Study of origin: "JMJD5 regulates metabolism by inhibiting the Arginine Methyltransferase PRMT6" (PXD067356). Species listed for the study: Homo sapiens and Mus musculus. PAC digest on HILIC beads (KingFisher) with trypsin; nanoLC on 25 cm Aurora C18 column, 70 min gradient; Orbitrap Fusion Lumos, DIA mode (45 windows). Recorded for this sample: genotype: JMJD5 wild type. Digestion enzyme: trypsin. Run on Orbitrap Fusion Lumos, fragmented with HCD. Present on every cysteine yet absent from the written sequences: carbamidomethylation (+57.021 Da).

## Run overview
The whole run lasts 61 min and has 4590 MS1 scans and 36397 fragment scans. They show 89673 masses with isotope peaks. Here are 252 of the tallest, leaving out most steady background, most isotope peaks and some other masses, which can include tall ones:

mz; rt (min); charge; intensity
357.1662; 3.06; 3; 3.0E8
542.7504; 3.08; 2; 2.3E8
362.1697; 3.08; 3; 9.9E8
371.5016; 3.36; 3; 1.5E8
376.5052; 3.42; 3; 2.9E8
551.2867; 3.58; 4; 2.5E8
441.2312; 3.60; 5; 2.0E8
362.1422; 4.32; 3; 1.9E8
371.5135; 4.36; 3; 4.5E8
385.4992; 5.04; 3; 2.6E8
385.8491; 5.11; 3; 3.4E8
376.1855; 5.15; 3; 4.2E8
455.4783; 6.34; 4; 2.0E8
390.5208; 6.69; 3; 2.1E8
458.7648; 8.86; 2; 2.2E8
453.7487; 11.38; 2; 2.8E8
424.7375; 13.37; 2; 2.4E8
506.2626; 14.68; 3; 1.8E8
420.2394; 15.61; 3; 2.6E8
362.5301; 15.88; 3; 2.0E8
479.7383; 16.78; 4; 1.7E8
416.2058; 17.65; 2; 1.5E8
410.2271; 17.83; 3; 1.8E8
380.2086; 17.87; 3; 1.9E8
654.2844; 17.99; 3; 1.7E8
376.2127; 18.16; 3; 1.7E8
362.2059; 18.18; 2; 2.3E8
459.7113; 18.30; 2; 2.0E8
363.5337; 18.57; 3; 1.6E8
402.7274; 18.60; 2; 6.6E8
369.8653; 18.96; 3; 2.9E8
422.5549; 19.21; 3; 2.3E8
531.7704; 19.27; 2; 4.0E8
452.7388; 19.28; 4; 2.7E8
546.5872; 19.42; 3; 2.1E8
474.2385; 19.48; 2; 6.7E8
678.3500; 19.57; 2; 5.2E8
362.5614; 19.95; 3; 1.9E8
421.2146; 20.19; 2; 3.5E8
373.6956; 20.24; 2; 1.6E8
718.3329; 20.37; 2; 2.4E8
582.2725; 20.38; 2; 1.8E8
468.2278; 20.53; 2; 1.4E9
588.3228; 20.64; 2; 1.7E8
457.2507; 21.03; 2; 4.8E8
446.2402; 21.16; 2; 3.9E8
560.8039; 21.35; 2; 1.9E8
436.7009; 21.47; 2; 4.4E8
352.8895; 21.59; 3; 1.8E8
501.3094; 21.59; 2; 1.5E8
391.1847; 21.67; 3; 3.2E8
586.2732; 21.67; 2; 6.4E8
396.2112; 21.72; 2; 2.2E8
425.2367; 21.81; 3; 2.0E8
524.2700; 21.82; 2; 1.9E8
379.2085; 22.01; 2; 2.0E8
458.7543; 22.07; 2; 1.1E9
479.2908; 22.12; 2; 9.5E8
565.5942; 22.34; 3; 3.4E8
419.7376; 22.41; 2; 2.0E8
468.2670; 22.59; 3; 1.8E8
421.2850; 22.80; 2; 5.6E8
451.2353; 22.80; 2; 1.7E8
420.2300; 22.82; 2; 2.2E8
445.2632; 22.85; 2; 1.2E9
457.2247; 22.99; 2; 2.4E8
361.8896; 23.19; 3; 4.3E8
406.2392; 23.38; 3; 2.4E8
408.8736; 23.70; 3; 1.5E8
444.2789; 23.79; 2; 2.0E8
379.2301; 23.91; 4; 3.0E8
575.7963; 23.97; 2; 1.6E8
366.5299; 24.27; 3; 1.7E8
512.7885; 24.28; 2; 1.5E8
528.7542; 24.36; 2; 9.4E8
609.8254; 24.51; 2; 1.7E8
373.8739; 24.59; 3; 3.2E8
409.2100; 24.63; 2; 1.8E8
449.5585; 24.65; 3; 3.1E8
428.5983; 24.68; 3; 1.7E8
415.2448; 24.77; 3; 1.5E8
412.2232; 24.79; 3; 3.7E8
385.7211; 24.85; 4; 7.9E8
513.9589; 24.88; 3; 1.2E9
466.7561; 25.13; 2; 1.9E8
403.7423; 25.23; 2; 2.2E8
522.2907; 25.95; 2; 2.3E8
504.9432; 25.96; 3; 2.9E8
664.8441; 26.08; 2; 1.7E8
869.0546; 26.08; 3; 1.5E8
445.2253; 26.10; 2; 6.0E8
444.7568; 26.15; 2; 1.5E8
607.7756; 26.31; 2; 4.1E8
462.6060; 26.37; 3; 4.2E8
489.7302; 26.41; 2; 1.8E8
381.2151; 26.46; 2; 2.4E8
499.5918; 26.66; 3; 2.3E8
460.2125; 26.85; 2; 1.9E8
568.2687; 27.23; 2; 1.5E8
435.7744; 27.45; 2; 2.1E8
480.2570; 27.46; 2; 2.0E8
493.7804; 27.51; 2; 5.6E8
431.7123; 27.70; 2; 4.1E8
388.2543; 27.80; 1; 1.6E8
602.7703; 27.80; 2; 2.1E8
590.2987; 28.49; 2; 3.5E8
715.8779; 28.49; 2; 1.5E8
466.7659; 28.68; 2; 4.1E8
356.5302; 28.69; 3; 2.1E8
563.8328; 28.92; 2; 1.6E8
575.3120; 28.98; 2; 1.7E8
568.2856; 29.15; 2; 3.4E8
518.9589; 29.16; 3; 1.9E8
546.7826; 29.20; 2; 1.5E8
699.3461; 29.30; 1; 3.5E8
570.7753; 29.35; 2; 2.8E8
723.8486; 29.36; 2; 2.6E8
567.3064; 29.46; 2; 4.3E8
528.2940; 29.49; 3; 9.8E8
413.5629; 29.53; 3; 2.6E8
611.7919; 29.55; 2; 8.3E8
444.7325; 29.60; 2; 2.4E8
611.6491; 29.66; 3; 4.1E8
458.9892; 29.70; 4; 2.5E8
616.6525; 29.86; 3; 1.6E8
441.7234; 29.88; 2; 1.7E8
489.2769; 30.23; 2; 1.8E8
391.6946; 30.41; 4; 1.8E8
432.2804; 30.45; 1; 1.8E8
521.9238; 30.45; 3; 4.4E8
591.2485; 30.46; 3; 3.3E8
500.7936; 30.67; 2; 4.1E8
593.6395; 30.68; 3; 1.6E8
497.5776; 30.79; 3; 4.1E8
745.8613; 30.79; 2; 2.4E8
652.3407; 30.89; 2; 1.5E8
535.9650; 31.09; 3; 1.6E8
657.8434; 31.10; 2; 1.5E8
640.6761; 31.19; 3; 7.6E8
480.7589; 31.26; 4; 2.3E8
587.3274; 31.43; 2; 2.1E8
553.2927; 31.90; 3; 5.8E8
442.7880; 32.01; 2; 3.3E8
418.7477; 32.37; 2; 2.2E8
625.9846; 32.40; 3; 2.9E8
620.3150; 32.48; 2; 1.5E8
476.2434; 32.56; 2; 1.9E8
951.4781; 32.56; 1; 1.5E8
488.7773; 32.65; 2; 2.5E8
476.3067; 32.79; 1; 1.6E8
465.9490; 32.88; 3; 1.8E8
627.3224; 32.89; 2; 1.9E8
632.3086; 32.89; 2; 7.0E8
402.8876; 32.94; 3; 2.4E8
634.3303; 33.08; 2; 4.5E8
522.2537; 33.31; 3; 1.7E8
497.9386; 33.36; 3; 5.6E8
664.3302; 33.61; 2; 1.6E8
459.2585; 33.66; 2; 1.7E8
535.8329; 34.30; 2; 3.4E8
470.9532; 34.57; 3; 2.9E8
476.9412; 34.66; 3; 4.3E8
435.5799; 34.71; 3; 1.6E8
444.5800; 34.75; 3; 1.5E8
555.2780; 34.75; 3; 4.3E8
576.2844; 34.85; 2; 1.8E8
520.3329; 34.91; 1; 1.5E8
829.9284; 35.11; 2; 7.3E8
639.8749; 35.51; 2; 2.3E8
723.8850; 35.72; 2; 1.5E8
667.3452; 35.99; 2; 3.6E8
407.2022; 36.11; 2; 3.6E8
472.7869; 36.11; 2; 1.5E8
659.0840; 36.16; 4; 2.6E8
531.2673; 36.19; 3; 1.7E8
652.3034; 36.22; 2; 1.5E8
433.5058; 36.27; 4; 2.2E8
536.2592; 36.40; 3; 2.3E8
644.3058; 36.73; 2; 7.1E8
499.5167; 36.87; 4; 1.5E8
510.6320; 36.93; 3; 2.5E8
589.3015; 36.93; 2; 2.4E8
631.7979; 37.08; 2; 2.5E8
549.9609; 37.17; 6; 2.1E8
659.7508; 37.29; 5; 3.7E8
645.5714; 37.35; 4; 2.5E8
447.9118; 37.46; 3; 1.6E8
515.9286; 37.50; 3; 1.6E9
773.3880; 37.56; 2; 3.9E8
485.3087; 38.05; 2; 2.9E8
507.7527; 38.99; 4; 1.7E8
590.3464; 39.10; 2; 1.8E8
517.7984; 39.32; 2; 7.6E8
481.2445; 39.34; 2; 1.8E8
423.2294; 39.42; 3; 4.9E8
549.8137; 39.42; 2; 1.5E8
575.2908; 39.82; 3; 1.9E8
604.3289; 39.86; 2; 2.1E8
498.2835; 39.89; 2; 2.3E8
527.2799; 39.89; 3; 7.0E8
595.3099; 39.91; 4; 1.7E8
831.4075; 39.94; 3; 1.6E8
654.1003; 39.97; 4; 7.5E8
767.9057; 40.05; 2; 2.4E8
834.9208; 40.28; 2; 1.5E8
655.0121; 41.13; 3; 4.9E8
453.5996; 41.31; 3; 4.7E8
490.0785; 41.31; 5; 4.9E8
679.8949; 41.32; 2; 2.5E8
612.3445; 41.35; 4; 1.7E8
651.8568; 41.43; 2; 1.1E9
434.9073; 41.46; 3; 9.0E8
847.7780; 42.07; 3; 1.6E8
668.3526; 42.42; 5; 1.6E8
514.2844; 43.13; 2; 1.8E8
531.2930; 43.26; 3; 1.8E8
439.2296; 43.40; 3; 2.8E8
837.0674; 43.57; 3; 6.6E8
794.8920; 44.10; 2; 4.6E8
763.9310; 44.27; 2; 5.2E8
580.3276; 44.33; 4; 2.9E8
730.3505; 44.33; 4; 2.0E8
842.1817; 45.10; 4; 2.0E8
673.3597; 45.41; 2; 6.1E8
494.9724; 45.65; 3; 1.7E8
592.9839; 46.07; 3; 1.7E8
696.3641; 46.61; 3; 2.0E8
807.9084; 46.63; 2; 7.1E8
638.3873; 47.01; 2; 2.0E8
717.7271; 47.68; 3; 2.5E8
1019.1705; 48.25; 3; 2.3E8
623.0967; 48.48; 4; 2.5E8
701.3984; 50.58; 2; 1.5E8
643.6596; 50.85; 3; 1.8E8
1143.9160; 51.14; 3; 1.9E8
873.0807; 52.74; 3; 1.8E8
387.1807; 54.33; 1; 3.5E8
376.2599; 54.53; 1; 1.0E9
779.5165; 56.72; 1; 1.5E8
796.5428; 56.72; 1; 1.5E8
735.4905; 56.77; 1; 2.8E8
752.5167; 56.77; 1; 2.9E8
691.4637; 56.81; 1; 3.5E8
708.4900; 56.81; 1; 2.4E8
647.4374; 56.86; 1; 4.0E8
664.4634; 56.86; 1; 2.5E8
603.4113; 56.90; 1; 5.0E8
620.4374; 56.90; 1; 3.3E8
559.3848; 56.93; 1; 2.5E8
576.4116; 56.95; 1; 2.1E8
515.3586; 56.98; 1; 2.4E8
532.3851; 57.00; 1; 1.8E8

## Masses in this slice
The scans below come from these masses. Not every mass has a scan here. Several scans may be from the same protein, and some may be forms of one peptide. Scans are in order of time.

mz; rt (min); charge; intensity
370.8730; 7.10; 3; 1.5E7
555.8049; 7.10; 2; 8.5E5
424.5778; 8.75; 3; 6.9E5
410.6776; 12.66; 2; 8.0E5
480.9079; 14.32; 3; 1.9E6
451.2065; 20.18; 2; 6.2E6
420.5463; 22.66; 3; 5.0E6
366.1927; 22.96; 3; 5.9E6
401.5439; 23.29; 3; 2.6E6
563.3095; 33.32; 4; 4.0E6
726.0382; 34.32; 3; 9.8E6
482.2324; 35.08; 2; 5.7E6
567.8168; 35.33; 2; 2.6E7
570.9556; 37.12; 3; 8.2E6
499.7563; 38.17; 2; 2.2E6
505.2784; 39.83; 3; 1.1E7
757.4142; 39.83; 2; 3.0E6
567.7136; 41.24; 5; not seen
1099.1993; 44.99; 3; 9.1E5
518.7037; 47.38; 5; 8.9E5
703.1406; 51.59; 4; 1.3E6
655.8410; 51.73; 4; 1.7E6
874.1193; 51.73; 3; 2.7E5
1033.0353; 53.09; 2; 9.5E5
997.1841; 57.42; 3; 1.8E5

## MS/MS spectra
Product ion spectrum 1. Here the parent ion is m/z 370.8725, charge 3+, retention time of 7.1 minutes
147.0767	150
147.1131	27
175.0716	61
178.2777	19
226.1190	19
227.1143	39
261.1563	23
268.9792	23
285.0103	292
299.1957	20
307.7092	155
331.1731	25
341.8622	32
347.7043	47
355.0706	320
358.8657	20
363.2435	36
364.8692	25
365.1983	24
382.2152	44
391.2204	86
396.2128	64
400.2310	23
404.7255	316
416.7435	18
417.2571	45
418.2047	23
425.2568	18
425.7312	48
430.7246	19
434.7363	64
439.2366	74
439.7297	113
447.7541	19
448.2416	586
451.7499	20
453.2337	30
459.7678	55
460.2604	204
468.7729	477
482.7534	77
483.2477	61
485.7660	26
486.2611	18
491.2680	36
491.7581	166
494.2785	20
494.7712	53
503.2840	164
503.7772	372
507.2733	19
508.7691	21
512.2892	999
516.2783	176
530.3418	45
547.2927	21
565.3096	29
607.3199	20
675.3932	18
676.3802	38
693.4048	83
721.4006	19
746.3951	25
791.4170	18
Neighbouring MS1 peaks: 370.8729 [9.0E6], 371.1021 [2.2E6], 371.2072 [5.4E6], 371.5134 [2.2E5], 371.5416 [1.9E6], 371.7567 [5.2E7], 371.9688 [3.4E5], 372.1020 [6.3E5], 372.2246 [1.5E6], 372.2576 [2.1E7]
Ions assigned:
m/z 147.11: y1+ +K
m/z 261.16: y2+ +N
m/z 417.26: y3+ +R
m/z 530.34: y4+ +L
m/z 693.40: y5+ +Y
m/z 425.26: y6++ +R
m/z 468.77: y7++ +S
m/z 512.29: y8++ +S
m/z 341.86: y8+++
m/z 175.07: b2+ +SS
m/z 418.20: b4+ +SR
m/z 425.73: b7++ +YLR
m/z 482.75: b8++ +N
m/z 400.23: y3-NH3+
m/z 676.38: y5-NH3+
m/z 416.74: y6-NH3++
m/z 459.77: y7-H2O++
m/z 460.26: y7-NH3++
m/z 503.28: y8-H2O++
m/z 503.78: y8-NH3++
m/z 147.08: a2+
m/z 364.87: p-H2O+++
m/z 365.20: p-NH3+++
m/z 331.17: internal SSR
Proposed peptide: SSSRYLRNK (near certain)

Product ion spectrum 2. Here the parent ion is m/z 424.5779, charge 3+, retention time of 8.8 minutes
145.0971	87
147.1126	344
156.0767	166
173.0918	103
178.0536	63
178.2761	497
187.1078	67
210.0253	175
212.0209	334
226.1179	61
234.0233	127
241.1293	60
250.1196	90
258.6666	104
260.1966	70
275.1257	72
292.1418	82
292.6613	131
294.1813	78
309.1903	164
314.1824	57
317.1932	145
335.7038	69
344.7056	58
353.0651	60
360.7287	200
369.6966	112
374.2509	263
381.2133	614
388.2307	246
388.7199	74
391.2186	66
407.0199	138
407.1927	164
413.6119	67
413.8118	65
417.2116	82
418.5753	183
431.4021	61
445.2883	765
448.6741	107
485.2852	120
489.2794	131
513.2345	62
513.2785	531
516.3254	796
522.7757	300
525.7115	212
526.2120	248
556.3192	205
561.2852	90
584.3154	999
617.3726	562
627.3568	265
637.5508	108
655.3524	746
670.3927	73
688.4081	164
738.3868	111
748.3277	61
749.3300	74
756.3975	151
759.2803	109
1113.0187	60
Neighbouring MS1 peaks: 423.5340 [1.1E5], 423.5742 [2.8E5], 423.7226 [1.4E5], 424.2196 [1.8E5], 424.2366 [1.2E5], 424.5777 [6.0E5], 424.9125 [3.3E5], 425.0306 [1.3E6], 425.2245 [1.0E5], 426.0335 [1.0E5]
Ions assigned:
m/z 147.11: y1+ +K
m/z 374.25: y3+ +AR
m/z 445.29: y4+ +A
m/z 516.33: y5+ +A
m/z 258.67: y5++
m/z 617.37: y6+ +T
m/z 309.19: y6++
m/z 688.41: y7+ +A
m/z 344.71: y7++
m/z 513.28: b5+
m/z 584.32: b6+ +A
m/z 292.66: b6++
m/z 655.35: b7+ +A
m/z 756.40: b8+ +T
m/z 335.70: y7-H2O++
m/z 241.13: b2-NH3+
m/z 738.39: b8-H2O+
m/z 369.70: b8-H2O++
m/z 485.29: a5+
m/z 556.32: a6+
m/z 627.36: a7+
m/z 418.58: p-H2O+++
m/z 145.10: internal AT-CO
m/z 173.09: internal AT
Proposed peptide: TRPSAAATAAARK (near certain)

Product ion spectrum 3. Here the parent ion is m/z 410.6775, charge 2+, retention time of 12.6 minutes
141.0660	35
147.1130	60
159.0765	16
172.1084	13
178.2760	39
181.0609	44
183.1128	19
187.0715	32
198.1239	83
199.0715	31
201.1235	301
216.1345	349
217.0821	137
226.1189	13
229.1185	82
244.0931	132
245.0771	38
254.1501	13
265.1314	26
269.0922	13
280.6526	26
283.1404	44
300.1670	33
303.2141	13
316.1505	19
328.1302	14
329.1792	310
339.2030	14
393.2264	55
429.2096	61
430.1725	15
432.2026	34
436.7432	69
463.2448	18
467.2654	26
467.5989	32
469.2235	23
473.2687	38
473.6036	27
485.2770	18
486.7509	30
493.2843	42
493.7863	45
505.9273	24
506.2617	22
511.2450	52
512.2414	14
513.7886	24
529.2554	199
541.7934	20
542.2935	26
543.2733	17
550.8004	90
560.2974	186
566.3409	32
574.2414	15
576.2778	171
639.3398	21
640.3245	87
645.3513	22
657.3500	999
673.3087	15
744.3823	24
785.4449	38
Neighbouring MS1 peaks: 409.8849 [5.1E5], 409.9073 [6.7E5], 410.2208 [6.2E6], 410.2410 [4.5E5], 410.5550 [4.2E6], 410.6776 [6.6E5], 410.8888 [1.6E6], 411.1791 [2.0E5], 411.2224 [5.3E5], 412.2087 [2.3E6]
Ions assigned: none made
Proposed peptide: unknown
A peptide near this m/z would explain some peaks: GADLSKPPCRK/3 at m/z 410.22, with y1+ 147.11, b3+ 244.09, y2+ 303.21, y3+ 463.24, y4+ 560.30, y5+ 657.35, y6+ 785.44

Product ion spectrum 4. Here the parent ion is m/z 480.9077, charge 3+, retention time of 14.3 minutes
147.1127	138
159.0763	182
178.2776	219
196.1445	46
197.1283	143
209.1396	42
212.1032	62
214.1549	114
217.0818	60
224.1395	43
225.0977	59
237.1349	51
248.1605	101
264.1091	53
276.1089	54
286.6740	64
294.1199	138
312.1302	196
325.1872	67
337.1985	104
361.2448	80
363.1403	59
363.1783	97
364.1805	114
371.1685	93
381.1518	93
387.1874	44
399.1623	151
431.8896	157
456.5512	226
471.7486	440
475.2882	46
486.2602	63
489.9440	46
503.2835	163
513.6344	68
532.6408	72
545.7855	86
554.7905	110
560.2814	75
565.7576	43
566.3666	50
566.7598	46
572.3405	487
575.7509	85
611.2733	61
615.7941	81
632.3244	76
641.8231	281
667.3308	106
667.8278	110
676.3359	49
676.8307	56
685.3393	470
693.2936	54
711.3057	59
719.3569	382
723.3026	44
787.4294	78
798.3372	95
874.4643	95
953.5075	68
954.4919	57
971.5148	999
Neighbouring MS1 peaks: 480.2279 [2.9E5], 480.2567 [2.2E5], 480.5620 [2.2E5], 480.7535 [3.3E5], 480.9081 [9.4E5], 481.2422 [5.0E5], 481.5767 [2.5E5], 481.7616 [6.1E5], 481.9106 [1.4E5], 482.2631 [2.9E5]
Ions assigned:
m/z 147.11: y1+ +K
m/z 248.16: y2+ +T
m/z 361.24: y3+ +L
m/z 475.29: y4+ +N
m/z 572.34: y5+ +P
m/z 286.67: y5++
m/z 787.43: y7+ +SQ
m/z 874.46: y8+ +S
m/z 971.51: y9+ +P
m/z 486.26: y9++
m/z 554.79: y10++ +H
m/z 641.82: y12++ +SS
m/z 685.34: y13++ +S
m/z 159.08: b2+ +AS
m/z 953.51: y9-H2O+
m/z 954.49: y9-NH3+
m/z 545.79: y10-H2O++
m/z 676.34: y13-H2O++
m/z 676.83: y13-NH3++
m/z 723.30: b8-H2O+
m/z 212.10: internal PN
m/z 225.10: internal SH
m/z 294.12: internal SSH-H2O
m/z 312.13: internal SSH
m/z 325.19: internal PNL
m/z 399.16: internal SSSH
Proposed peptide: ASSSHPSSQPNLTK (near certain)

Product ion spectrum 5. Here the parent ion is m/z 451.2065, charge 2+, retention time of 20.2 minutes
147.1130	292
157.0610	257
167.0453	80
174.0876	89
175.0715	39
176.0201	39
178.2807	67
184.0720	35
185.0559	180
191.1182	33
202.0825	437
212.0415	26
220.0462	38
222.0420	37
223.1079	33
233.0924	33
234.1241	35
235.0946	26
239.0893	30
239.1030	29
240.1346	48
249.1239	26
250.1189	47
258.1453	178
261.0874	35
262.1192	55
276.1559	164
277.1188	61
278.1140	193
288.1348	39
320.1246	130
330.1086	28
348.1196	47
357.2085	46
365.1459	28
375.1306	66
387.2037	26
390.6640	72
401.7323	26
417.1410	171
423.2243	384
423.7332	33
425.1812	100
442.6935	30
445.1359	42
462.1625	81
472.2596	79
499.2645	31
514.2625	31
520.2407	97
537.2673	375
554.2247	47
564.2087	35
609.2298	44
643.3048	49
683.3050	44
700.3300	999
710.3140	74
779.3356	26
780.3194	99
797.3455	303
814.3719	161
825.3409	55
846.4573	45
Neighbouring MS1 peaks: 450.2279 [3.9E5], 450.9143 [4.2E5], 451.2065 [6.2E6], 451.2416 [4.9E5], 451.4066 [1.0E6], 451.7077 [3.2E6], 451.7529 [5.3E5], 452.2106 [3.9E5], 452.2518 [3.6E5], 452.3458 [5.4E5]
Ions assigned:
m/z 147.11: y1+ +K
m/z 276.16: y2+ +E
m/z 423.22: y3+ +F
m/z 537.27: y4+ +N
m/z 700.33: y5+ +Y
m/z 814.37: y6+ +N
m/z 202.08: b2+ +SN
m/z 365.15: b3+ +Y
m/z 258.15: y2-H2O+
m/z 520.24: y4-NH3+
m/z 683.31: y5-NH3+
m/z 797.35: y6-NH3+
m/z 184.07: b2-H2O+
m/z 185.06: b2-NH3+
m/z 348.12: b3-NH3+
m/z 462.16: b4-NH3+
m/z 609.23: b5-NH3+
m/z 174.09: a2+
m/z 442.69: p-NH3++
m/z 234.12: internal NF-CO
m/z 249.12: internal FE-CO
m/z 250.12: internal NY-CO
m/z 262.12: internal NF
m/z 277.12: internal FE
m/z 278.11: internal NY
m/z 425.18: internal YNF
m/z 554.22: internal YNFE
Proposed peptide: SNYNFEK (near certain)

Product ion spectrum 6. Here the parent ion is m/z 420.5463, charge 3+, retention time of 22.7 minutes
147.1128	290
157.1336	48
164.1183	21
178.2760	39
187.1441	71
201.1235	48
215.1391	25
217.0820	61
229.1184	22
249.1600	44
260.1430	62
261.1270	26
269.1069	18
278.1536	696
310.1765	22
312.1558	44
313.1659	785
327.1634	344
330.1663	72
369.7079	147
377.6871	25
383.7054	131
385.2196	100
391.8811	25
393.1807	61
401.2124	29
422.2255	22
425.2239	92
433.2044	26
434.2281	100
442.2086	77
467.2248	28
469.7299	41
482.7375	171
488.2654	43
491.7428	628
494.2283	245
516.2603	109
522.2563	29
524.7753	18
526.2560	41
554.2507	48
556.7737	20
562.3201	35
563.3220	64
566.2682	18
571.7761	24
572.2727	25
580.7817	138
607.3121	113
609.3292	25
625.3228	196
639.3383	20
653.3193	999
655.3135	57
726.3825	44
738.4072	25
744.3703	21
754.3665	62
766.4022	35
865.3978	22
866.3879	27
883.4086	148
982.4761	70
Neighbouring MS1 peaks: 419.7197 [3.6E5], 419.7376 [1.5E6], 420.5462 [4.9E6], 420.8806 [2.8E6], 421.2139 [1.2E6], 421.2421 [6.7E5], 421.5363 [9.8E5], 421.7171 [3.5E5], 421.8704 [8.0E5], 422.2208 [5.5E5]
Ions assigned:
m/z 147.11: y1+ +K
m/z 278.15: y2+ +M
m/z 393.18: y3+ +D
m/z 494.23: y4+ +T
m/z 607.31: y5+ +I
m/z 744.37: y6+ +H
m/z 580.78: y9++ +ERM
m/z 229.12: b2+ +VE
m/z 385.22: b3+ +R
m/z 516.26: b4+ +M
m/z 653.32: b5+ +H
m/z 327.16: b5++
m/z 766.40: b6+ +I
m/z 383.71: b6++
m/z 434.23: b7++ +T
m/z 982.48: b8+ +D
m/z 491.74: b8++
m/z 260.14: y2-H2O+
m/z 261.13: y2-NH3+
m/z 571.78: y9-H2O++
m/z 572.27: y9-NH3++
m/z 425.22: b7-H2O++
m/z 482.74: b8-H2O++
m/z 201.12: a2+
m/z 488.27: a4+
m/z 625.32: a5+
m/z 738.41: a6+
m/z 187.14: internal IT-CO
m/z 215.14: internal IT
m/z 217.08: internal TD
m/z 269.11: internal MH
m/z 312.16: internal ITD-H2O
m/z 330.17: internal ITD
m/z 467.22: internal HITD
m/z 554.25: internal ERMH
Proposed peptide: VERMHITDMK (near certain)

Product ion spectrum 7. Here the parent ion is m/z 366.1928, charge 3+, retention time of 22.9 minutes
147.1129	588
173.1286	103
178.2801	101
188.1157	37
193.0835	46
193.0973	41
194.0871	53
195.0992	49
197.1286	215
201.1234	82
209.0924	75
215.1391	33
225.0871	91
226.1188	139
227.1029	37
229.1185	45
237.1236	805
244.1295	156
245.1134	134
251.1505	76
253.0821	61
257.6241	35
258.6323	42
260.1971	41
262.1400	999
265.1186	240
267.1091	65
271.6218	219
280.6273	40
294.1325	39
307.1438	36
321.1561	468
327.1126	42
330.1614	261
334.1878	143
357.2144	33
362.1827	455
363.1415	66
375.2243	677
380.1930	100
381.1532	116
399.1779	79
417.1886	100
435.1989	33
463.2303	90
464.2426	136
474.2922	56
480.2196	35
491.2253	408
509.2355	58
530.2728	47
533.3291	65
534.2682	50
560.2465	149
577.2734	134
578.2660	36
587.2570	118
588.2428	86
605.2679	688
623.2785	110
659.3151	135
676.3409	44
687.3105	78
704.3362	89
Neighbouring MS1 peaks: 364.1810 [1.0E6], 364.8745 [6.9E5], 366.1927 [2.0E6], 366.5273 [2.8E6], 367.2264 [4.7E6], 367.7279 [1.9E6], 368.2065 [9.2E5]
Ions assigned:
m/z 147.11: y1+ +K
m/z 262.14: y2+ +D
m/z 375.22: y3+ +L
m/z 188.12: y3++
m/z 474.29: y4+ +V
m/z 380.19: b3+ +ELH
m/z 509.24: b4+ +E
m/z 623.28: b5+ +N
m/z 244.13: y2-H2O+
m/z 245.11: y2-NH3+
m/z 357.21: y3-H2O+
m/z 362.18: b3-H2O+
m/z 491.23: b4-H2O+
m/z 605.27: b5-H2O+
m/z 704.34: b6-H2O+
m/z 215.14: a2+
m/z 201.12: internal LD-CO
m/z 229.12: internal LD
m/z 251.15: internal LH
m/z 267.11: internal HE
m/z 363.14: internal HEN-H2O
m/z 381.15: internal HEN
m/z 480.22: internal HENV
Proposed peptide: ELHENVLDK (near certain)

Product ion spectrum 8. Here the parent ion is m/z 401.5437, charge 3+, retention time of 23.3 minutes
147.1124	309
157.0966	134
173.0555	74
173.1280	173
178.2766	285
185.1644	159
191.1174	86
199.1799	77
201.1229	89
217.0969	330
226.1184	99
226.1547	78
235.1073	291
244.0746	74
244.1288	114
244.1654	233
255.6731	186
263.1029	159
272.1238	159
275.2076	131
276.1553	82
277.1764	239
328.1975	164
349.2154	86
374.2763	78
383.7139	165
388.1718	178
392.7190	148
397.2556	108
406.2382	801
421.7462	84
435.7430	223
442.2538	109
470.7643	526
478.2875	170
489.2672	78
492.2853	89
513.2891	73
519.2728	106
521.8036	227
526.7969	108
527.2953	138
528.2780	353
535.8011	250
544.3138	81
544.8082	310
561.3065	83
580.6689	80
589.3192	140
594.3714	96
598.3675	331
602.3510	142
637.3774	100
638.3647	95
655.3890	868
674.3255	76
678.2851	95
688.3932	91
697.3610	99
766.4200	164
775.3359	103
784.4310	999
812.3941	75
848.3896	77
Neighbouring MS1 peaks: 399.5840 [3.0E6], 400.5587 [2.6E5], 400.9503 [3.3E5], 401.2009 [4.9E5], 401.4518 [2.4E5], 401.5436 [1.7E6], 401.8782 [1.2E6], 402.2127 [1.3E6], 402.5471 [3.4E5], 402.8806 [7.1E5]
Ions assigned:
m/z 147.11: y1+ +K
m/z 244.17: y2+ +P
m/z 598.37: y5+ +PRT
m/z 655.39: y6+ +G
m/z 328.20: y6++
m/z 784.43: y7+ +E
m/z 392.72: y7++
m/z 442.25: y8++ +V
m/z 470.76: y9++ +G
m/z 528.28: y10++ +D
m/z 263.10: b2+ +FD
m/z 226.15: y2-H2O+
m/z 637.38: y6-H2O+
m/z 638.36: y6-NH3+
m/z 766.42: y7-H2O+
m/z 383.71: y7-H2O++
m/z 519.27: y10-H2O++
m/z 235.11: a2+
m/z 157.10: internal GV
m/z 173.06: internal DG
m/z 272.12: internal DGV
Proposed peptide: FDGVEGPRTPK (near certain)

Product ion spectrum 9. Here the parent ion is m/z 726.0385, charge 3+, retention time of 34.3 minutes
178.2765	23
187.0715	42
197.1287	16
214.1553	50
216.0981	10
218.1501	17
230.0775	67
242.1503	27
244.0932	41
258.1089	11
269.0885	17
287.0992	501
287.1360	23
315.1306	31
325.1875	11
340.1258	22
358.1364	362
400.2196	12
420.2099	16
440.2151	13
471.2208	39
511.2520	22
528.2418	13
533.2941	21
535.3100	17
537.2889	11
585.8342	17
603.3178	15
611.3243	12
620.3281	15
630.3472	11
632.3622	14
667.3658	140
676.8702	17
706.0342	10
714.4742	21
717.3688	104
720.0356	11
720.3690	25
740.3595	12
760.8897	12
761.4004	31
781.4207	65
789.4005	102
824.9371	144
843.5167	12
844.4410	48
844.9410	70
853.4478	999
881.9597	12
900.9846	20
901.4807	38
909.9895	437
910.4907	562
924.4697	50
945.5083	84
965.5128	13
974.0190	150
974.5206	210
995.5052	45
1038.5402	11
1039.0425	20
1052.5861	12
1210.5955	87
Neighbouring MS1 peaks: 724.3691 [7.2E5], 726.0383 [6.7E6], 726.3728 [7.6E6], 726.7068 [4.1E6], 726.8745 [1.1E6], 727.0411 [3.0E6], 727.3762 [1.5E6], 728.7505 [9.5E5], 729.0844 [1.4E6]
Ions assigned:
m/z 218.15: y2+ +AK
m/z 714.47: y6+
m/z 843.52: y7+ +E
m/z 535.31: y9++ +PE
m/z 585.83: y10++ +T
m/z 667.37: y11++ +Y
m/z 781.42: y13++ +LD
m/z 824.94: y14++ +S
m/z 853.45: y15++ +G
m/z 909.99: y16++ +I
m/z 945.51: y17++ +A
m/z 974.02: y18++ +G
m/z 1038.54: y19++ +E
m/z 230.08: b2+ +(+43.01)-GE
m/z 287.10: b3+ +G
m/z 358.14: b4+ +A
m/z 471.22: b5+ +I
m/z 528.24: b6+ +G
m/z 1052.59: y9-NH3+
m/z 844.44: y15-H2O++
m/z 844.94: y15-NH3++
m/z 900.98: y16-H2O++
m/z 901.48: y16-NH3++
m/z 965.51: y18-NH3++
m/z 269.09: b3-H2O+
m/z 340.13: b4-H2O+
m/z 720.04: p-H2O+++
m/z 720.37: p-NH3+++
m/z 187.07: internal EG
m/z 242.15: internal GAI
m/z 258.11: internal EGA
m/z 910.49: y16++ iso1
m/z 974.52: y18++ iso1
m/z 1039.04: y19++ iso1
Proposed peptide: (+43.01)-GEGAIGSLDYTPEERRALAK (very likely)

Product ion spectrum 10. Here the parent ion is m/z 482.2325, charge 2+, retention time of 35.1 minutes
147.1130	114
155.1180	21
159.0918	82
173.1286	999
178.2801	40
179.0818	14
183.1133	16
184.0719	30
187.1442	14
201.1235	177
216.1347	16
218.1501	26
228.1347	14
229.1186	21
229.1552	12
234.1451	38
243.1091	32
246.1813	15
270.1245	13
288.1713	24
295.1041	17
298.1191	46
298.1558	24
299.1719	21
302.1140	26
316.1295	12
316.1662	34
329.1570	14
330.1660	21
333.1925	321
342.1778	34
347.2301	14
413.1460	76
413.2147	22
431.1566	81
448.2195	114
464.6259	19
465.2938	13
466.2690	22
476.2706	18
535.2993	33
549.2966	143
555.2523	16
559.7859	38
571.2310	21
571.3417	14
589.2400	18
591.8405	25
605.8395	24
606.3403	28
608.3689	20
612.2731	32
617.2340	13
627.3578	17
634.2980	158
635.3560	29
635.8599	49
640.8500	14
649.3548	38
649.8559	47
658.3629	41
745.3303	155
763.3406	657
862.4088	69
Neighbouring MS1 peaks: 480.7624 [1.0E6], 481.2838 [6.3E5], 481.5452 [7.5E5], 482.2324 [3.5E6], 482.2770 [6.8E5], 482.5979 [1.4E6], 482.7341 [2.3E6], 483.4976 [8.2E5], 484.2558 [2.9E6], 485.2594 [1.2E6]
Ions assigned:
m/z 147.11: y1+ +K
m/z 333.19: y2+ +W
m/z 448.22: y3+ +D
m/z 634.30: y4+ +W
m/z 763.34: y5+ +E
m/z 862.41: y6+ +V
m/z 201.12: b2+ +TV
m/z 330.17: b3+ +E
m/z 316.17: y2-NH3+
m/z 745.33: y5-H2O+
m/z 183.11: b2-H2O+
m/z 173.13: a2+
m/z 229.12: internal VE
m/z 298.12: internal EW-H2O
m/z 302.11: internal WD
m/z 316.13: internal EW
m/z 413.15: internal EWD-H2O
m/z 431.16: internal EWD
m/z 617.23: internal EWDW
m/z 159.09: W immonium
Proposed peptide: TVEWDWK (near certain)

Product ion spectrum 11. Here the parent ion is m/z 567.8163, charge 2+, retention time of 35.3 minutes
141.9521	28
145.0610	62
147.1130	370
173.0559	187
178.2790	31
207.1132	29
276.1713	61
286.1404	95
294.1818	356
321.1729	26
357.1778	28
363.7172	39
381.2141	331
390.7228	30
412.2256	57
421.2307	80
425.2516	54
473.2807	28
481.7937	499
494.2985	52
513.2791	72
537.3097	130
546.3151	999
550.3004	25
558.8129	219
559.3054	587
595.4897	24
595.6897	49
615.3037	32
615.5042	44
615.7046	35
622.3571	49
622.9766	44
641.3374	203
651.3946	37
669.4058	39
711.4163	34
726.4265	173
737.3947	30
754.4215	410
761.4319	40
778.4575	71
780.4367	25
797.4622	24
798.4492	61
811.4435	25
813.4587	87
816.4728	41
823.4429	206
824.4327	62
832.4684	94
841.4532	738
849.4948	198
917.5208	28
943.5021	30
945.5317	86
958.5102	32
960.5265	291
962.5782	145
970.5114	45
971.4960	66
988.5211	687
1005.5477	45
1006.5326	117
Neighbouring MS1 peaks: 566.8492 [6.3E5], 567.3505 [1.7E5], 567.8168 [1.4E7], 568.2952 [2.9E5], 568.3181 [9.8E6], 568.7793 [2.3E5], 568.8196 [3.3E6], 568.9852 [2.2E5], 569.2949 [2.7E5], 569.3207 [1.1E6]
Ions assigned:
m/z 147.11: y1+ +K
m/z 294.18: y2+ +F
m/z 381.21: y3+ +S
m/z 494.30: y4+ +I
m/z 622.36: y5+ +Q
m/z 778.46: y6+ +R
m/z 849.49: y7+ +A
m/z 425.25: y7++
m/z 962.58: y8+ +L
m/z 481.79: y8++
m/z 173.06: b1+ +(+43.01)-E
m/z 286.14: b2+ +L
m/z 357.18: b3+ +A
m/z 513.28: b4+ +R
m/z 641.34: b5+ +Q
m/z 321.17: b5++
m/z 754.42: b6+ +I
m/z 841.45: b7+ +S
m/z 421.23: b7++
m/z 988.52: b8+ +F
m/z 276.17: y2-H2O+
m/z 761.43: y6-NH3+
m/z 832.47: y7-NH3+
m/z 473.28: y8-NH3++
m/z 737.39: b6-NH3+
m/z 823.44: b7-H2O+
m/z 824.43: b7-NH3+
m/z 412.23: b7-H2O++
m/z 970.51: b8-H2O+
m/z 971.50: b8-NH3+
m/z 145.06: a1+
m/z 726.43: a6+
m/z 813.46: a7+
m/z 960.53: a8+
m/z 558.81: p-H2O++
m/z 559.31: p-NH3++
Proposed peptide: (+43.01)-ELARQISFK (very likely)

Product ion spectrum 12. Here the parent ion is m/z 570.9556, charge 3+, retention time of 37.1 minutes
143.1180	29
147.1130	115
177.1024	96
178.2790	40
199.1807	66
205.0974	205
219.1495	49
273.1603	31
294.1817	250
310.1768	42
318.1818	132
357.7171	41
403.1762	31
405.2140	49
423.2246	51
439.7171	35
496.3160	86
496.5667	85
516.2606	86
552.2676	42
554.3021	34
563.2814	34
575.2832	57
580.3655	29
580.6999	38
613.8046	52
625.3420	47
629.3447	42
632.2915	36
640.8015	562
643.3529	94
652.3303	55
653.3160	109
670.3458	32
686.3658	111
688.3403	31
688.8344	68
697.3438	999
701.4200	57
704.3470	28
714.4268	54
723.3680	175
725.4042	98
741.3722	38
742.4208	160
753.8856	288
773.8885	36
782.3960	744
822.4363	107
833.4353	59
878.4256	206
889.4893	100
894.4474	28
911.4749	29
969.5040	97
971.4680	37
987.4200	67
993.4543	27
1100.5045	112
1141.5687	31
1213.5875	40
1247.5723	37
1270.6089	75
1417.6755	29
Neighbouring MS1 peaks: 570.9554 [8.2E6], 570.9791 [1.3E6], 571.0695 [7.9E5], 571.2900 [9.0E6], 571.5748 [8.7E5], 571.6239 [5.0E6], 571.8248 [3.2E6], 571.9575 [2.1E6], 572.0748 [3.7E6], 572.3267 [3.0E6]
Ions assigned:
m/z 147.11: y1+ +K
m/z 294.18: y2+ +F
m/z 423.22: y3+ +E
m/z 552.27: y4+ +E
m/z 653.32: y5+ +T
m/z 878.43: y7+ +PQ
m/z 439.72: y7++
m/z 993.45: y8+ +D
m/z 575.28: y9++ +R
m/z 640.80: y10++ +M
m/z 697.34: y11++ +I
m/z 753.89: y12++ +I
m/z 782.40: y13++ +G
m/z 205.10: b2+ +FG
m/z 318.18: b3+ +I
m/z 833.44: b7+
m/z 1417.68: b12+
m/z 405.21: y3-H2O+
m/z 632.29: y10-NH3++
m/z 688.34: y11-H2O++
m/z 688.83: y11-NH3++
m/z 773.89: y13-NH3++
m/z 177.10: a2+
m/z 403.18: internal MRD
m/z 516.26: internal IMRD
Proposed peptide: FGIIMRDPQTEEFK (near certain)

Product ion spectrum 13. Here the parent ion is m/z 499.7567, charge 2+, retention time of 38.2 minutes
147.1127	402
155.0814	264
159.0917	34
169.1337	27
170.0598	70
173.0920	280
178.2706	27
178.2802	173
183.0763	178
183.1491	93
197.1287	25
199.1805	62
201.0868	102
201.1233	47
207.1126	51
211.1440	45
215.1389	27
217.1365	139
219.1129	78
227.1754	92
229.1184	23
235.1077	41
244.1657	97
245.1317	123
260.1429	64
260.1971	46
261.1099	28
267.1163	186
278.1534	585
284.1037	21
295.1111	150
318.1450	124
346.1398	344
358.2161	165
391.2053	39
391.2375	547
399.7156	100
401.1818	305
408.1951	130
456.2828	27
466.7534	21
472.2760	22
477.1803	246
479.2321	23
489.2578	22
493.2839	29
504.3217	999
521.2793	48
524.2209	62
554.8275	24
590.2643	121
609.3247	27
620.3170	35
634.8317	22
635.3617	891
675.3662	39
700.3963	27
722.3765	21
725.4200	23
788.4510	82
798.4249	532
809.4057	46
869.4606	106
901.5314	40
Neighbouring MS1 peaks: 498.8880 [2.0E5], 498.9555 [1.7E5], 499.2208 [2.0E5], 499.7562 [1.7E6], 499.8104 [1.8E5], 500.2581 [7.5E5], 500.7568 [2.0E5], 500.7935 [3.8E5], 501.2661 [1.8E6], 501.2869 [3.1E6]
Ions assigned:
m/z 147.11: y1+ +K
m/z 278.15: y2+ +M
m/z 391.24: y3+ +L
m/z 504.32: y4+ +L
m/z 635.36: y5+ +M
m/z 798.42: y6+ +Y
m/z 399.72: y6++
m/z 869.46: y7+ +A
m/z 201.09: b2+ +EA
m/z 260.14: y2-H2O+
m/z 391.21: y6-NH3++
m/z 183.08: b2-H2O+
m/z 346.14: b3-H2O+
m/z 477.18: b4-H2O+
m/z 590.26: b5-H2O+
m/z 173.09: a2+
m/z 199.18: internal LL-CO
m/z 207.11: internal AY-CO
m/z 217.14: internal ML-CO
m/z 227.18: internal LL
m/z 235.11: internal AY
m/z 245.13: internal ML
m/z 267.12: internal YM-CO
m/z 295.11: internal YM
m/z 358.22: internal MLL
m/z 408.20: internal YML
m/z 479.23: internal AYML
m/z 489.26: internal MLLM
m/z 521.28: internal YMLL
Proposed peptide: EAYMLLMK (near certain)

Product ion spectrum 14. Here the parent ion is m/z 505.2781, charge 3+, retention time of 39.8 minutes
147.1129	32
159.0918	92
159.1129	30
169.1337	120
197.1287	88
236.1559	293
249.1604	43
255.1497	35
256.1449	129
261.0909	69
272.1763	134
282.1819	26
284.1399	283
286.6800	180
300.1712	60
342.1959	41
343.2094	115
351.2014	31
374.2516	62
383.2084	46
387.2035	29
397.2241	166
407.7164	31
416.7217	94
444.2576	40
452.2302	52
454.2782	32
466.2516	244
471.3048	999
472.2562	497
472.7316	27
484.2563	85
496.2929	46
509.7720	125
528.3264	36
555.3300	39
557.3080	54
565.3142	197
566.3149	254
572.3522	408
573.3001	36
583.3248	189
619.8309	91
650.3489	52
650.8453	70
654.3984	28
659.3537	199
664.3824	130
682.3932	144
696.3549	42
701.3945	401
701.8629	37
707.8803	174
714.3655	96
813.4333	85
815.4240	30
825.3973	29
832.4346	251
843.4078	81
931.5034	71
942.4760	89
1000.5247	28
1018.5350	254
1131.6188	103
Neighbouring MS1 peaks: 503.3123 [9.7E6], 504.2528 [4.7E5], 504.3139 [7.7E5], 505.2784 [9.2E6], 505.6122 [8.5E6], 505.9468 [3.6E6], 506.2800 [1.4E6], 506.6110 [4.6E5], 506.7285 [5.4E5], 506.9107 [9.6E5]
Ions assigned:
m/z 147.11: y1+ +K
m/z 374.25: y3+ +AR
m/z 471.30: y4+ +P
m/z 236.16: y4++
m/z 572.35: y5+ +T
m/z 286.68: y5++
m/z 701.39: y6+ +E
m/z 351.20: y6++
m/z 832.43: y7+ +M
m/z 416.72: y7++
m/z 931.50: y8+ +V
m/z 466.25: y8++
m/z 1018.54: y9+ +S
m/z 509.77: y9++
m/z 1131.62: y10+ +L
m/z 566.31: y10++
m/z 659.35: y11++ +W
m/z 707.88: y12++ +P
m/z 472.26: y12+++
m/z 197.13: b2+ +VP
m/z 383.21: b3+ +W
m/z 496.29: b4+ +L
m/z 583.32: b5+ +S
m/z 682.39: b6+ +V
m/z 813.43: b7+ +M
m/z 942.48: b8+ +E
m/z 454.28: y4-NH3+
m/z 555.33: y5-NH3+
m/z 342.20: y6-H2O++
m/z 407.72: y7-H2O++
m/z 1000.52: y9-H2O+
m/z 557.31: y10-H2O++
m/z 650.35: y11-H2O++
m/z 650.85: y11-NH3++
m/z 565.31: b5-H2O+
m/z 664.38: b6-H2O+
m/z 169.13: a2+
m/z 654.40: a6+
m/z 256.14: internal PW-CO
m/z 261.09: internal ME
m/z 272.18: internal WL-CO
m/z 284.14: internal PW
m/z 300.17: internal WL
m/z 387.20: internal WLS
m/z 397.22: internal PWL
m/z 484.26: internal PWLS
m/z 714.37: internal PWLSVM
m/z 159.09: W immonium
Proposed peptide: VPWLSVMETPARK (near certain)

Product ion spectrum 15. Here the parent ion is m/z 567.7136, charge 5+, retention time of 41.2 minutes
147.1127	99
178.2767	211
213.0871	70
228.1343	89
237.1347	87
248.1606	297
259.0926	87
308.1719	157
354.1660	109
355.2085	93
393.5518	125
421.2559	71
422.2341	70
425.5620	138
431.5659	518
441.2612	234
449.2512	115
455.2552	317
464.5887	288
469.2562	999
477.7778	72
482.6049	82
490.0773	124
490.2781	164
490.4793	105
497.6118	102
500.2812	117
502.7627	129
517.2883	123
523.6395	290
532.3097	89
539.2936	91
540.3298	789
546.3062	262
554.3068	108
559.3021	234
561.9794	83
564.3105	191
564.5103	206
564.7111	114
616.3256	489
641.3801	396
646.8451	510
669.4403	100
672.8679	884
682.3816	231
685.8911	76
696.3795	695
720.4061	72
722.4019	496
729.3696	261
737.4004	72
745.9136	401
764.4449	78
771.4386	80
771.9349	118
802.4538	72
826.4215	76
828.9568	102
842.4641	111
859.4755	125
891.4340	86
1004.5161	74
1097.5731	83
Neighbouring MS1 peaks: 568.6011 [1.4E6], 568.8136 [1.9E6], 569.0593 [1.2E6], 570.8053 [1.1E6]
Ions assigned:
m/z 147.11: y1+ +K
m/z 248.16: y2+ +T
m/z 891.43: y7+
m/z 1004.52: y8+ +I
m/z 502.76: y8++
m/z 559.30: y9++ +L
m/z 616.33: y10++ +N
m/z 672.87: y11++ +I
m/z 722.40: y12++ +V
m/z 771.93: y13++ +V
m/z 828.96: y14++ +N
m/z 477.78: b8++
m/z 546.31: b9++ +H
m/z 393.55: b10+++ +S
m/z 646.85: b11++ +N
m/z 431.57: b11+++
m/z 696.38: b12++ +V
m/z 464.59: b12+++
m/z 745.91: b13++ +V
m/z 497.61: b13+++
m/z 802.45: b14++ +I
m/z 859.48: b15++ +N
m/z 355.21: b6-H2O++
m/z 737.40: b13-NH3++
m/z 564.31: p-NH3^5
m/z 228.13: internal VQ
m/z 564.51: p-NH3^5 iso1
m/z 564.71: p-NH3^5 iso2
Proposed peptide: DSIRRVVQHSNVVINLIGRDWETK (near certain)

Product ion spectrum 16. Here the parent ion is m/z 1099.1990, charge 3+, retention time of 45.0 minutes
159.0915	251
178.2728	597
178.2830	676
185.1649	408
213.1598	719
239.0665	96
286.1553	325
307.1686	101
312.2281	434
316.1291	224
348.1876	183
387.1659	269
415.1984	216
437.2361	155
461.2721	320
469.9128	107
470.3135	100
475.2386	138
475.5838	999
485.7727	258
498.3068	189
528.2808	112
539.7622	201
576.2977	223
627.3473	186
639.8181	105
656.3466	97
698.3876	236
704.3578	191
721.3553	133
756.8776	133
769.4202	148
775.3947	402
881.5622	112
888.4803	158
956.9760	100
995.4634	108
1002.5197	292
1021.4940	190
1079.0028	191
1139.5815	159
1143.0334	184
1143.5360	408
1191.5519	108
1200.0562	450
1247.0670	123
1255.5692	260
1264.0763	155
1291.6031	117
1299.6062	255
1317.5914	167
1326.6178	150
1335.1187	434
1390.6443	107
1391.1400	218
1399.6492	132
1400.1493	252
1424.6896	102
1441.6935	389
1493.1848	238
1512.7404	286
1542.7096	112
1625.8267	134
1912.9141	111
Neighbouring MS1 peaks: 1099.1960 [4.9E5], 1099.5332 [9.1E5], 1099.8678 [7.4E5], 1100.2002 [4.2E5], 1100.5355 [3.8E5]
Ions assigned:
m/z 348.19: y3+ +SNK
m/z 461.27: y4+ +L
m/z 576.30: y5+ +D
m/z 704.36: y6+ +Q
m/z 775.39: y7+ +A
m/z 888.48: y8+ +I
m/z 1002.52: y9+ +N
m/z 1441.69: y13+
m/z 721.36: y13++
m/z 1512.74: y14+ +A
m/z 756.88: y14++
m/z 1625.83: y15+ +L
m/z 956.98: y18++ +GTE
m/z 1021.49: y19++ +E
m/z 1079.00: y20++ +D
m/z 1143.03: y22++ +GA
m/z 1200.06: y23++ +N
m/z 1264.08: y24++ +Q
m/z 1299.61: y25++ +A
m/z 1335.12: y26++ +A
m/z 1399.65: y27++ +E
m/z 995.46: y28+++ +W
m/z 213.16: b2+ +LV
m/z 312.23: b3+ +V
m/z 498.31: b4+ +W
m/z 627.35: b5+ +E
m/z 698.39: b6+ +A
m/z 769.42: b7+ +A
m/z 1139.58: b11+
m/z 1424.69: y13-NH3+
m/z 1191.55: y23-NH3++
m/z 1255.57: y24-NH3++
m/z 1326.62: y26-NH3++
m/z 1390.64: y27-H2O++
m/z 1391.14: y27-NH3++
m/z 185.16: a2+
m/z 470.31: a4+
m/z 286.16: internal VW
m/z 316.13: internal WE
m/z 387.17: internal WEA
m/z 415.20: internal VWE
m/z 159.09: W immonium
m/z 1143.54: y22++ iso1
m/z 1400.15: y27++ iso1
Proposed peptide: LVVWEAAQNGADEGTELASNTHNIAQDLSNK (near certain)

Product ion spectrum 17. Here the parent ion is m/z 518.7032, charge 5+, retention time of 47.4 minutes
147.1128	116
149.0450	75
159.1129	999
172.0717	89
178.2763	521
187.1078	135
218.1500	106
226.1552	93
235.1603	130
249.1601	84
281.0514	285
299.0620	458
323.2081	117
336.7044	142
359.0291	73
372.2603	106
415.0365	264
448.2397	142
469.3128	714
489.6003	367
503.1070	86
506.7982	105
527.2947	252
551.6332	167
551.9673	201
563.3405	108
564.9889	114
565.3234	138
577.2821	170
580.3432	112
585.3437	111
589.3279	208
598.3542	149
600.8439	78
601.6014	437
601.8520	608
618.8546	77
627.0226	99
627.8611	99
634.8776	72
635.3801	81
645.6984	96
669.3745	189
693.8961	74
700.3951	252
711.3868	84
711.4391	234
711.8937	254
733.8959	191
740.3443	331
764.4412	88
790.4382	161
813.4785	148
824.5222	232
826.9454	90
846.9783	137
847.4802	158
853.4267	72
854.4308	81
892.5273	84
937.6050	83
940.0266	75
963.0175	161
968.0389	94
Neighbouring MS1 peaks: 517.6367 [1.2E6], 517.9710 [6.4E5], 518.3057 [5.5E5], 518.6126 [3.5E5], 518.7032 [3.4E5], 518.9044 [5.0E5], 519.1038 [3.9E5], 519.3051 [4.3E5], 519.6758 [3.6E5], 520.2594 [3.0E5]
Ions assigned:
m/z 147.11: y1+ +K
m/z 372.26: y3+ +PK
m/z 469.31: y4+ +P
m/z 235.16: y4++
m/z 598.35: y5+ +E
m/z 711.44: y6+ +L
m/z 824.52: y7+ +L
m/z 937.61: y8+ +L
m/z 187.11: b2+ +SV
m/z 693.90: b13++
m/z 826.95: b15++ +HE
m/z 551.63: b15+++
m/z 589.33: b16+++ +L
m/z 940.03: b17++ +L
m/z 627.02: b17+++
m/z 580.34: y5-H2O+
m/z 159.11: a2+
m/z 323.21: internal PPK
m/z 551.97: b15+++ iso1
Proposed peptide: SVLEAIRGRLGSFHELLLEPPKK (very likely)

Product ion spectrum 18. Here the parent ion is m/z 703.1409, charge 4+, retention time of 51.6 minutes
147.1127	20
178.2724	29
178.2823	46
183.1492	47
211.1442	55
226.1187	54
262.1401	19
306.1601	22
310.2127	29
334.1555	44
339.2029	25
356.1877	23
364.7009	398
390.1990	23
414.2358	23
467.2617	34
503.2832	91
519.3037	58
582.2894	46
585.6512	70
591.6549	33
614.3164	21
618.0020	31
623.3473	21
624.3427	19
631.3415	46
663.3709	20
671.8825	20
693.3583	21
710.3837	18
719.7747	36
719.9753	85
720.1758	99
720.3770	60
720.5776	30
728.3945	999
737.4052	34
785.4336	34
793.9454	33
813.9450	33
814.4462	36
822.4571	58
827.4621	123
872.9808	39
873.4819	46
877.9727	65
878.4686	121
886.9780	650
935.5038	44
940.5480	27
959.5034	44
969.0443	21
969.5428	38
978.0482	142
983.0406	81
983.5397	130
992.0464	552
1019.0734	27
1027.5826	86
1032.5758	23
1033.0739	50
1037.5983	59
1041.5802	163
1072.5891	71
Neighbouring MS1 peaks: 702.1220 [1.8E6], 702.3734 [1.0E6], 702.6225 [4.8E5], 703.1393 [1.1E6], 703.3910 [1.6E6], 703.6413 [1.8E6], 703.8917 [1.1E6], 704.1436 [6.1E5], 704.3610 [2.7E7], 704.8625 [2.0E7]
Ions assigned:
m/z 147.11: y1+ +K
m/z 262.14: y2+ +D
m/z 390.20: y3+ +Q
m/z 503.28: y4+ +L
m/z 631.34: y5+ +Q
m/z 728.39: y6+ +P
m/z 364.70: y6++
m/z 827.46: y7+ +V
m/z 414.24: y7++
m/z 940.55: y8+ +L
m/z 1037.60: y9+ +P
m/z 519.30: y9++
m/z 1033.07: y18++
m/z 671.88: b11++
m/z 737.41: b12++ +M
m/z 793.95: b13++ +L
m/z 822.46: b14++ +G
m/z 886.98: b15++ +E
m/z 591.65: b15+++
m/z 935.50: b16++ +P
m/z 992.05: b17++ +L
m/z 1041.58: b18++ +V
m/z 614.32: y5-NH3+
m/z 710.38: y6-H2O+
m/z 356.19: y6-NH3++
m/z 663.37: b11-NH3++
m/z 785.43: b13-NH3++
m/z 813.95: b14-NH3++
m/z 877.97: b15-H2O++
m/z 878.47: b15-NH3++
m/z 983.04: b17-H2O++
m/z 983.54: b17-NH3++
m/z 1032.58: b18-H2O++
m/z 183.15: internal PL-CO
m/z 211.14: internal PL
m/z 226.12: internal PQ
m/z 310.21: internal PLV
m/z 339.20: internal PQL
m/z 467.26: internal PQLQ
m/z 582.29: internal PQLQD
m/z 814.45: b14-NH3++ iso1
Proposed peptide: QIEAFRSRLIQMLGEPLVPQLQDK (near certain)

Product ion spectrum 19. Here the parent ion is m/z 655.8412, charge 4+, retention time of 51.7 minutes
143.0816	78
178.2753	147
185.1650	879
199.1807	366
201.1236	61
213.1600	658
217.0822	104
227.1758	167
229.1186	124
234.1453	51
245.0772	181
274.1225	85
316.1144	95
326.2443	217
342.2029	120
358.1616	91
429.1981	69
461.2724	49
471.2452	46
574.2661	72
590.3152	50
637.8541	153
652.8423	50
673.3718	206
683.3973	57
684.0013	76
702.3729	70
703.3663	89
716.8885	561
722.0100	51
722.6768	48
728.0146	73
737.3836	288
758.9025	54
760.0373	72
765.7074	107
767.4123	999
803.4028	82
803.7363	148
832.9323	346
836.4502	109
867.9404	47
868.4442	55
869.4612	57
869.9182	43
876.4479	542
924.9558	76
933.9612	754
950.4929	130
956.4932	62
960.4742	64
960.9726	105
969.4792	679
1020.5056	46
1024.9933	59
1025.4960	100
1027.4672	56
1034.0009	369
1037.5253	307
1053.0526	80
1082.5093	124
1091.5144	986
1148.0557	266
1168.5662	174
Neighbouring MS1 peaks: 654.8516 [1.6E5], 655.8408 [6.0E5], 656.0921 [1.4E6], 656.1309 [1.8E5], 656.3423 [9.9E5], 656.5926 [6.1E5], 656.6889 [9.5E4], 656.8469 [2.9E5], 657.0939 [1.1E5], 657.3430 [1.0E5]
Ions assigned:
m/z 637.85: y11++
m/z 673.37: y12++ +A
m/z 716.89: y13++ +S
m/z 767.41: y14++ +T
m/z 832.93: y15++ +M
m/z 876.45: y16++ +S
m/z 933.96: y17++ +D
m/z 969.48: y18++ +A
m/z 1034.00: y19++ +E
m/z 1091.51: y20++ +D
m/z 728.01: y20+++
m/z 1148.06: y21++ +L
m/z 765.71: y21+++
m/z 803.40: y22+++ +I
m/z 213.16: b2+ +IV
m/z 326.24: b3+ +I
m/z 683.40: b6+ +LDE
m/z 869.46: b8+ +AD
m/z 956.49: b9+ +S
m/z 758.90: y14-NH3++
m/z 867.94: y16-NH3++
m/z 924.96: y17-H2O++
m/z 960.47: y18-H2O++
m/z 960.97: y18-NH3++
m/z 1024.99: y19-H2O++
m/z 1025.50: y19-NH3++
m/z 1082.51: y20-H2O++
m/z 185.17: a2+
m/z 143.08: internal AA
m/z 199.18: internal IL-CO
m/z 201.12: internal LD-CO
m/z 217.08: internal DE-CO
m/z 227.18: internal IL
m/z 229.12: internal LD
m/z 245.08: internal DE
m/z 316.11: internal DEA
m/z 342.20: internal ILD
m/z 358.16: internal LDE
m/z 429.20: internal LDEA
m/z 471.25: internal ILDE
m/z 803.74: y22+++ iso1
m/z 868.44: y16-NH3++ iso1
Proposed peptide: IVILDEADSMTSAAQAALRRTMEK (near certain)

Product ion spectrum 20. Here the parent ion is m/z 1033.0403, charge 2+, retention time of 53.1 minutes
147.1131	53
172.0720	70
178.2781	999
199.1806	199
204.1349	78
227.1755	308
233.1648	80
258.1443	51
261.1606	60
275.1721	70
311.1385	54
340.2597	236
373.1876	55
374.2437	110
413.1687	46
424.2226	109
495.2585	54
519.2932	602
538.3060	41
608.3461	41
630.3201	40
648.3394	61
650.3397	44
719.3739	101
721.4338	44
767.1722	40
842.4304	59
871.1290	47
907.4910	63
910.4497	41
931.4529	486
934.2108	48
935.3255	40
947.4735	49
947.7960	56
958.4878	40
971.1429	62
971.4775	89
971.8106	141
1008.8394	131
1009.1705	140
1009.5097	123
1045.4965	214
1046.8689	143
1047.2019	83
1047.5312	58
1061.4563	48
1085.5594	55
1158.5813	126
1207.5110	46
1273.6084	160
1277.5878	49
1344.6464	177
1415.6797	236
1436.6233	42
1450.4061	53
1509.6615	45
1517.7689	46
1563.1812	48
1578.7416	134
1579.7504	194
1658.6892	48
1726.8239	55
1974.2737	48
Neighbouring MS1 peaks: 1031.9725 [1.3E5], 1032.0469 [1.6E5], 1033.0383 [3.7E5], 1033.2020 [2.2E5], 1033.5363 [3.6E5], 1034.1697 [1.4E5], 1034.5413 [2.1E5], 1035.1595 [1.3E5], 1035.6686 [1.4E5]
Ions assigned:
m/z 147.11: y1+ +K
m/z 275.17: y2+ +Q
m/z 519.29: y4+ +PF
m/z 648.34: y5+ +E
m/z 719.37: y6+ +A
m/z 931.45: y8+ +PD
m/z 1045.50: y9+ +N
m/z 1158.58: y10+ +L
m/z 1273.61: y11+ +D
m/z 1344.65: y12+ +A
m/z 1415.68: y13+ +A
m/z 1578.74: y14+ +Y
m/z 227.18: b2+ +LL
m/z 340.26: b3+ +L
m/z 721.43: b6+ +FYA
m/z 907.49: b8+ +AD
m/z 258.14: y2-NH3+
m/z 630.32: y5-H2O+
m/z 199.18: a2+
m/z 233.16: internal LF-CO
m/z 261.16: internal LF
m/z 311.14: internal FY
m/z 373.19: internal PFQ
m/z 374.24: internal LLF
m/z 413.17: internal PDAE
m/z 424.22: internal LFY
m/z 495.26: internal LFYA
m/z 1579.75: y14+ iso1
Proposed peptide: LLLFYAADLNPDAEPFQK (near certain)

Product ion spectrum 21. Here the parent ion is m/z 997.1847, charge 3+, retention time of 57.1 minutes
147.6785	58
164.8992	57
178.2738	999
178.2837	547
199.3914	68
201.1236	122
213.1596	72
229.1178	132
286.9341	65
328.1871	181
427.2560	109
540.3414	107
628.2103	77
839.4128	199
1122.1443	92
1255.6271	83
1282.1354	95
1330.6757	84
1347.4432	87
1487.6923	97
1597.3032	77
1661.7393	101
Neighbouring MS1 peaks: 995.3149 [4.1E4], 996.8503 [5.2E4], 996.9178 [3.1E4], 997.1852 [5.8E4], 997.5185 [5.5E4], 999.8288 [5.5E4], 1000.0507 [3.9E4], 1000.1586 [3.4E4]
Ions assigned: none made
Proposed peptide: unassigned

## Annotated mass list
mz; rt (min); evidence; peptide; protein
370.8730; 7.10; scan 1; SSSRYLRNK; NDUFA9
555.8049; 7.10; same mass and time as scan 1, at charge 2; SSSRYLRNK; NDUFA9
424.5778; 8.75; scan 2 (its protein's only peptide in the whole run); TRPSAAATAAARK; NOM1 (rests on one peptide)
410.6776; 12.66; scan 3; unlabelled; -
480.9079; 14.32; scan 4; ASSSHPSSQPNLTK; SIMC1
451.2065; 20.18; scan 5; SNYNFEK; RAN (or a close relative)
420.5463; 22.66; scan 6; VERMHITDMK; NDUFA9
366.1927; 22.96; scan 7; ELHENVLDK; HTATSF1
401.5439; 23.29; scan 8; FDGVEGPRTPK; LARP1
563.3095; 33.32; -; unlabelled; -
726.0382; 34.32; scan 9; (+43.01)-GEGAIGSLDYTPEERRALAK; UBE2J1
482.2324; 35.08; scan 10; TVEWDWK; SIMC1
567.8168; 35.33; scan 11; (+43.01)-ELARQISFK; UBE2J1
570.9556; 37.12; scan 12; FGIIMRDPQTEEFK; HTATSF1
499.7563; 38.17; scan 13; EAYMLLMK; SIMC1
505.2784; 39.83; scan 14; VPWLSVMETPARK; SIMC1
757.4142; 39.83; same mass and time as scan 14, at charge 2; VPWLSVMETPARK; SIMC1
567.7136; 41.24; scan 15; DSIRRVVQHSNVVINLIGRDWETK; NDUFA9
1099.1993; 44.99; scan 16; LVVWEAAQNGADEGTELASNTHNIAQDLSNK; UBAP2
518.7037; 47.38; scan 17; SVLEAIRGRLGSFHELLLEPPKK; PPP6R3
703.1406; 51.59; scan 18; QIEAFRSRLIQMLGEPLVPQLQDK; SIMC1
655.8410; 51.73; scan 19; IVILDEADSMTSAAQAALRRTMEK; RFC4
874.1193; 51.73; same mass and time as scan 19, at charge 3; IVILDEADSMTSAAQAALRRTMEK; RFC4
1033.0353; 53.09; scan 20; LLLFYAADLNPDAEPFQK; SIMC1
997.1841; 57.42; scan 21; unlabelled; -

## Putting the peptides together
- Scans 1, 6 and 15: 3 peptides of NADH dehydrogenase [ubiquinone] 1 alpha subcomplex subunit 9, mitochondrial (NDUFA9, Q16795). These scans cover residues 114-137, 176-184 and 319-328 of its 377 residues.
- Scans 4, 10, 13, 14, 18 and 20: 6 peptides of SUMO-interacting motif-containing protein 1 (SIMC1, Q8NDZ2). These scans cover residues 389-401, 526-533, 544-550, 644-657, 821-844 and 850-867 of its 872 residues.
- Scans 7 and 12: 2 peptides of 17S U2 SnRNP complex component HTATSF1 (HTATSF1, O43719). These scans cover residues 156-169 and 582-590 of its 755 residues.
- Scans 9 and 11: 2 peptides of Ubiquitin-conjugating enzyme E2 J1 (UBE2J1, Q9Y385). These scans cover residues 123-142 and 178-186 of its 318 residues.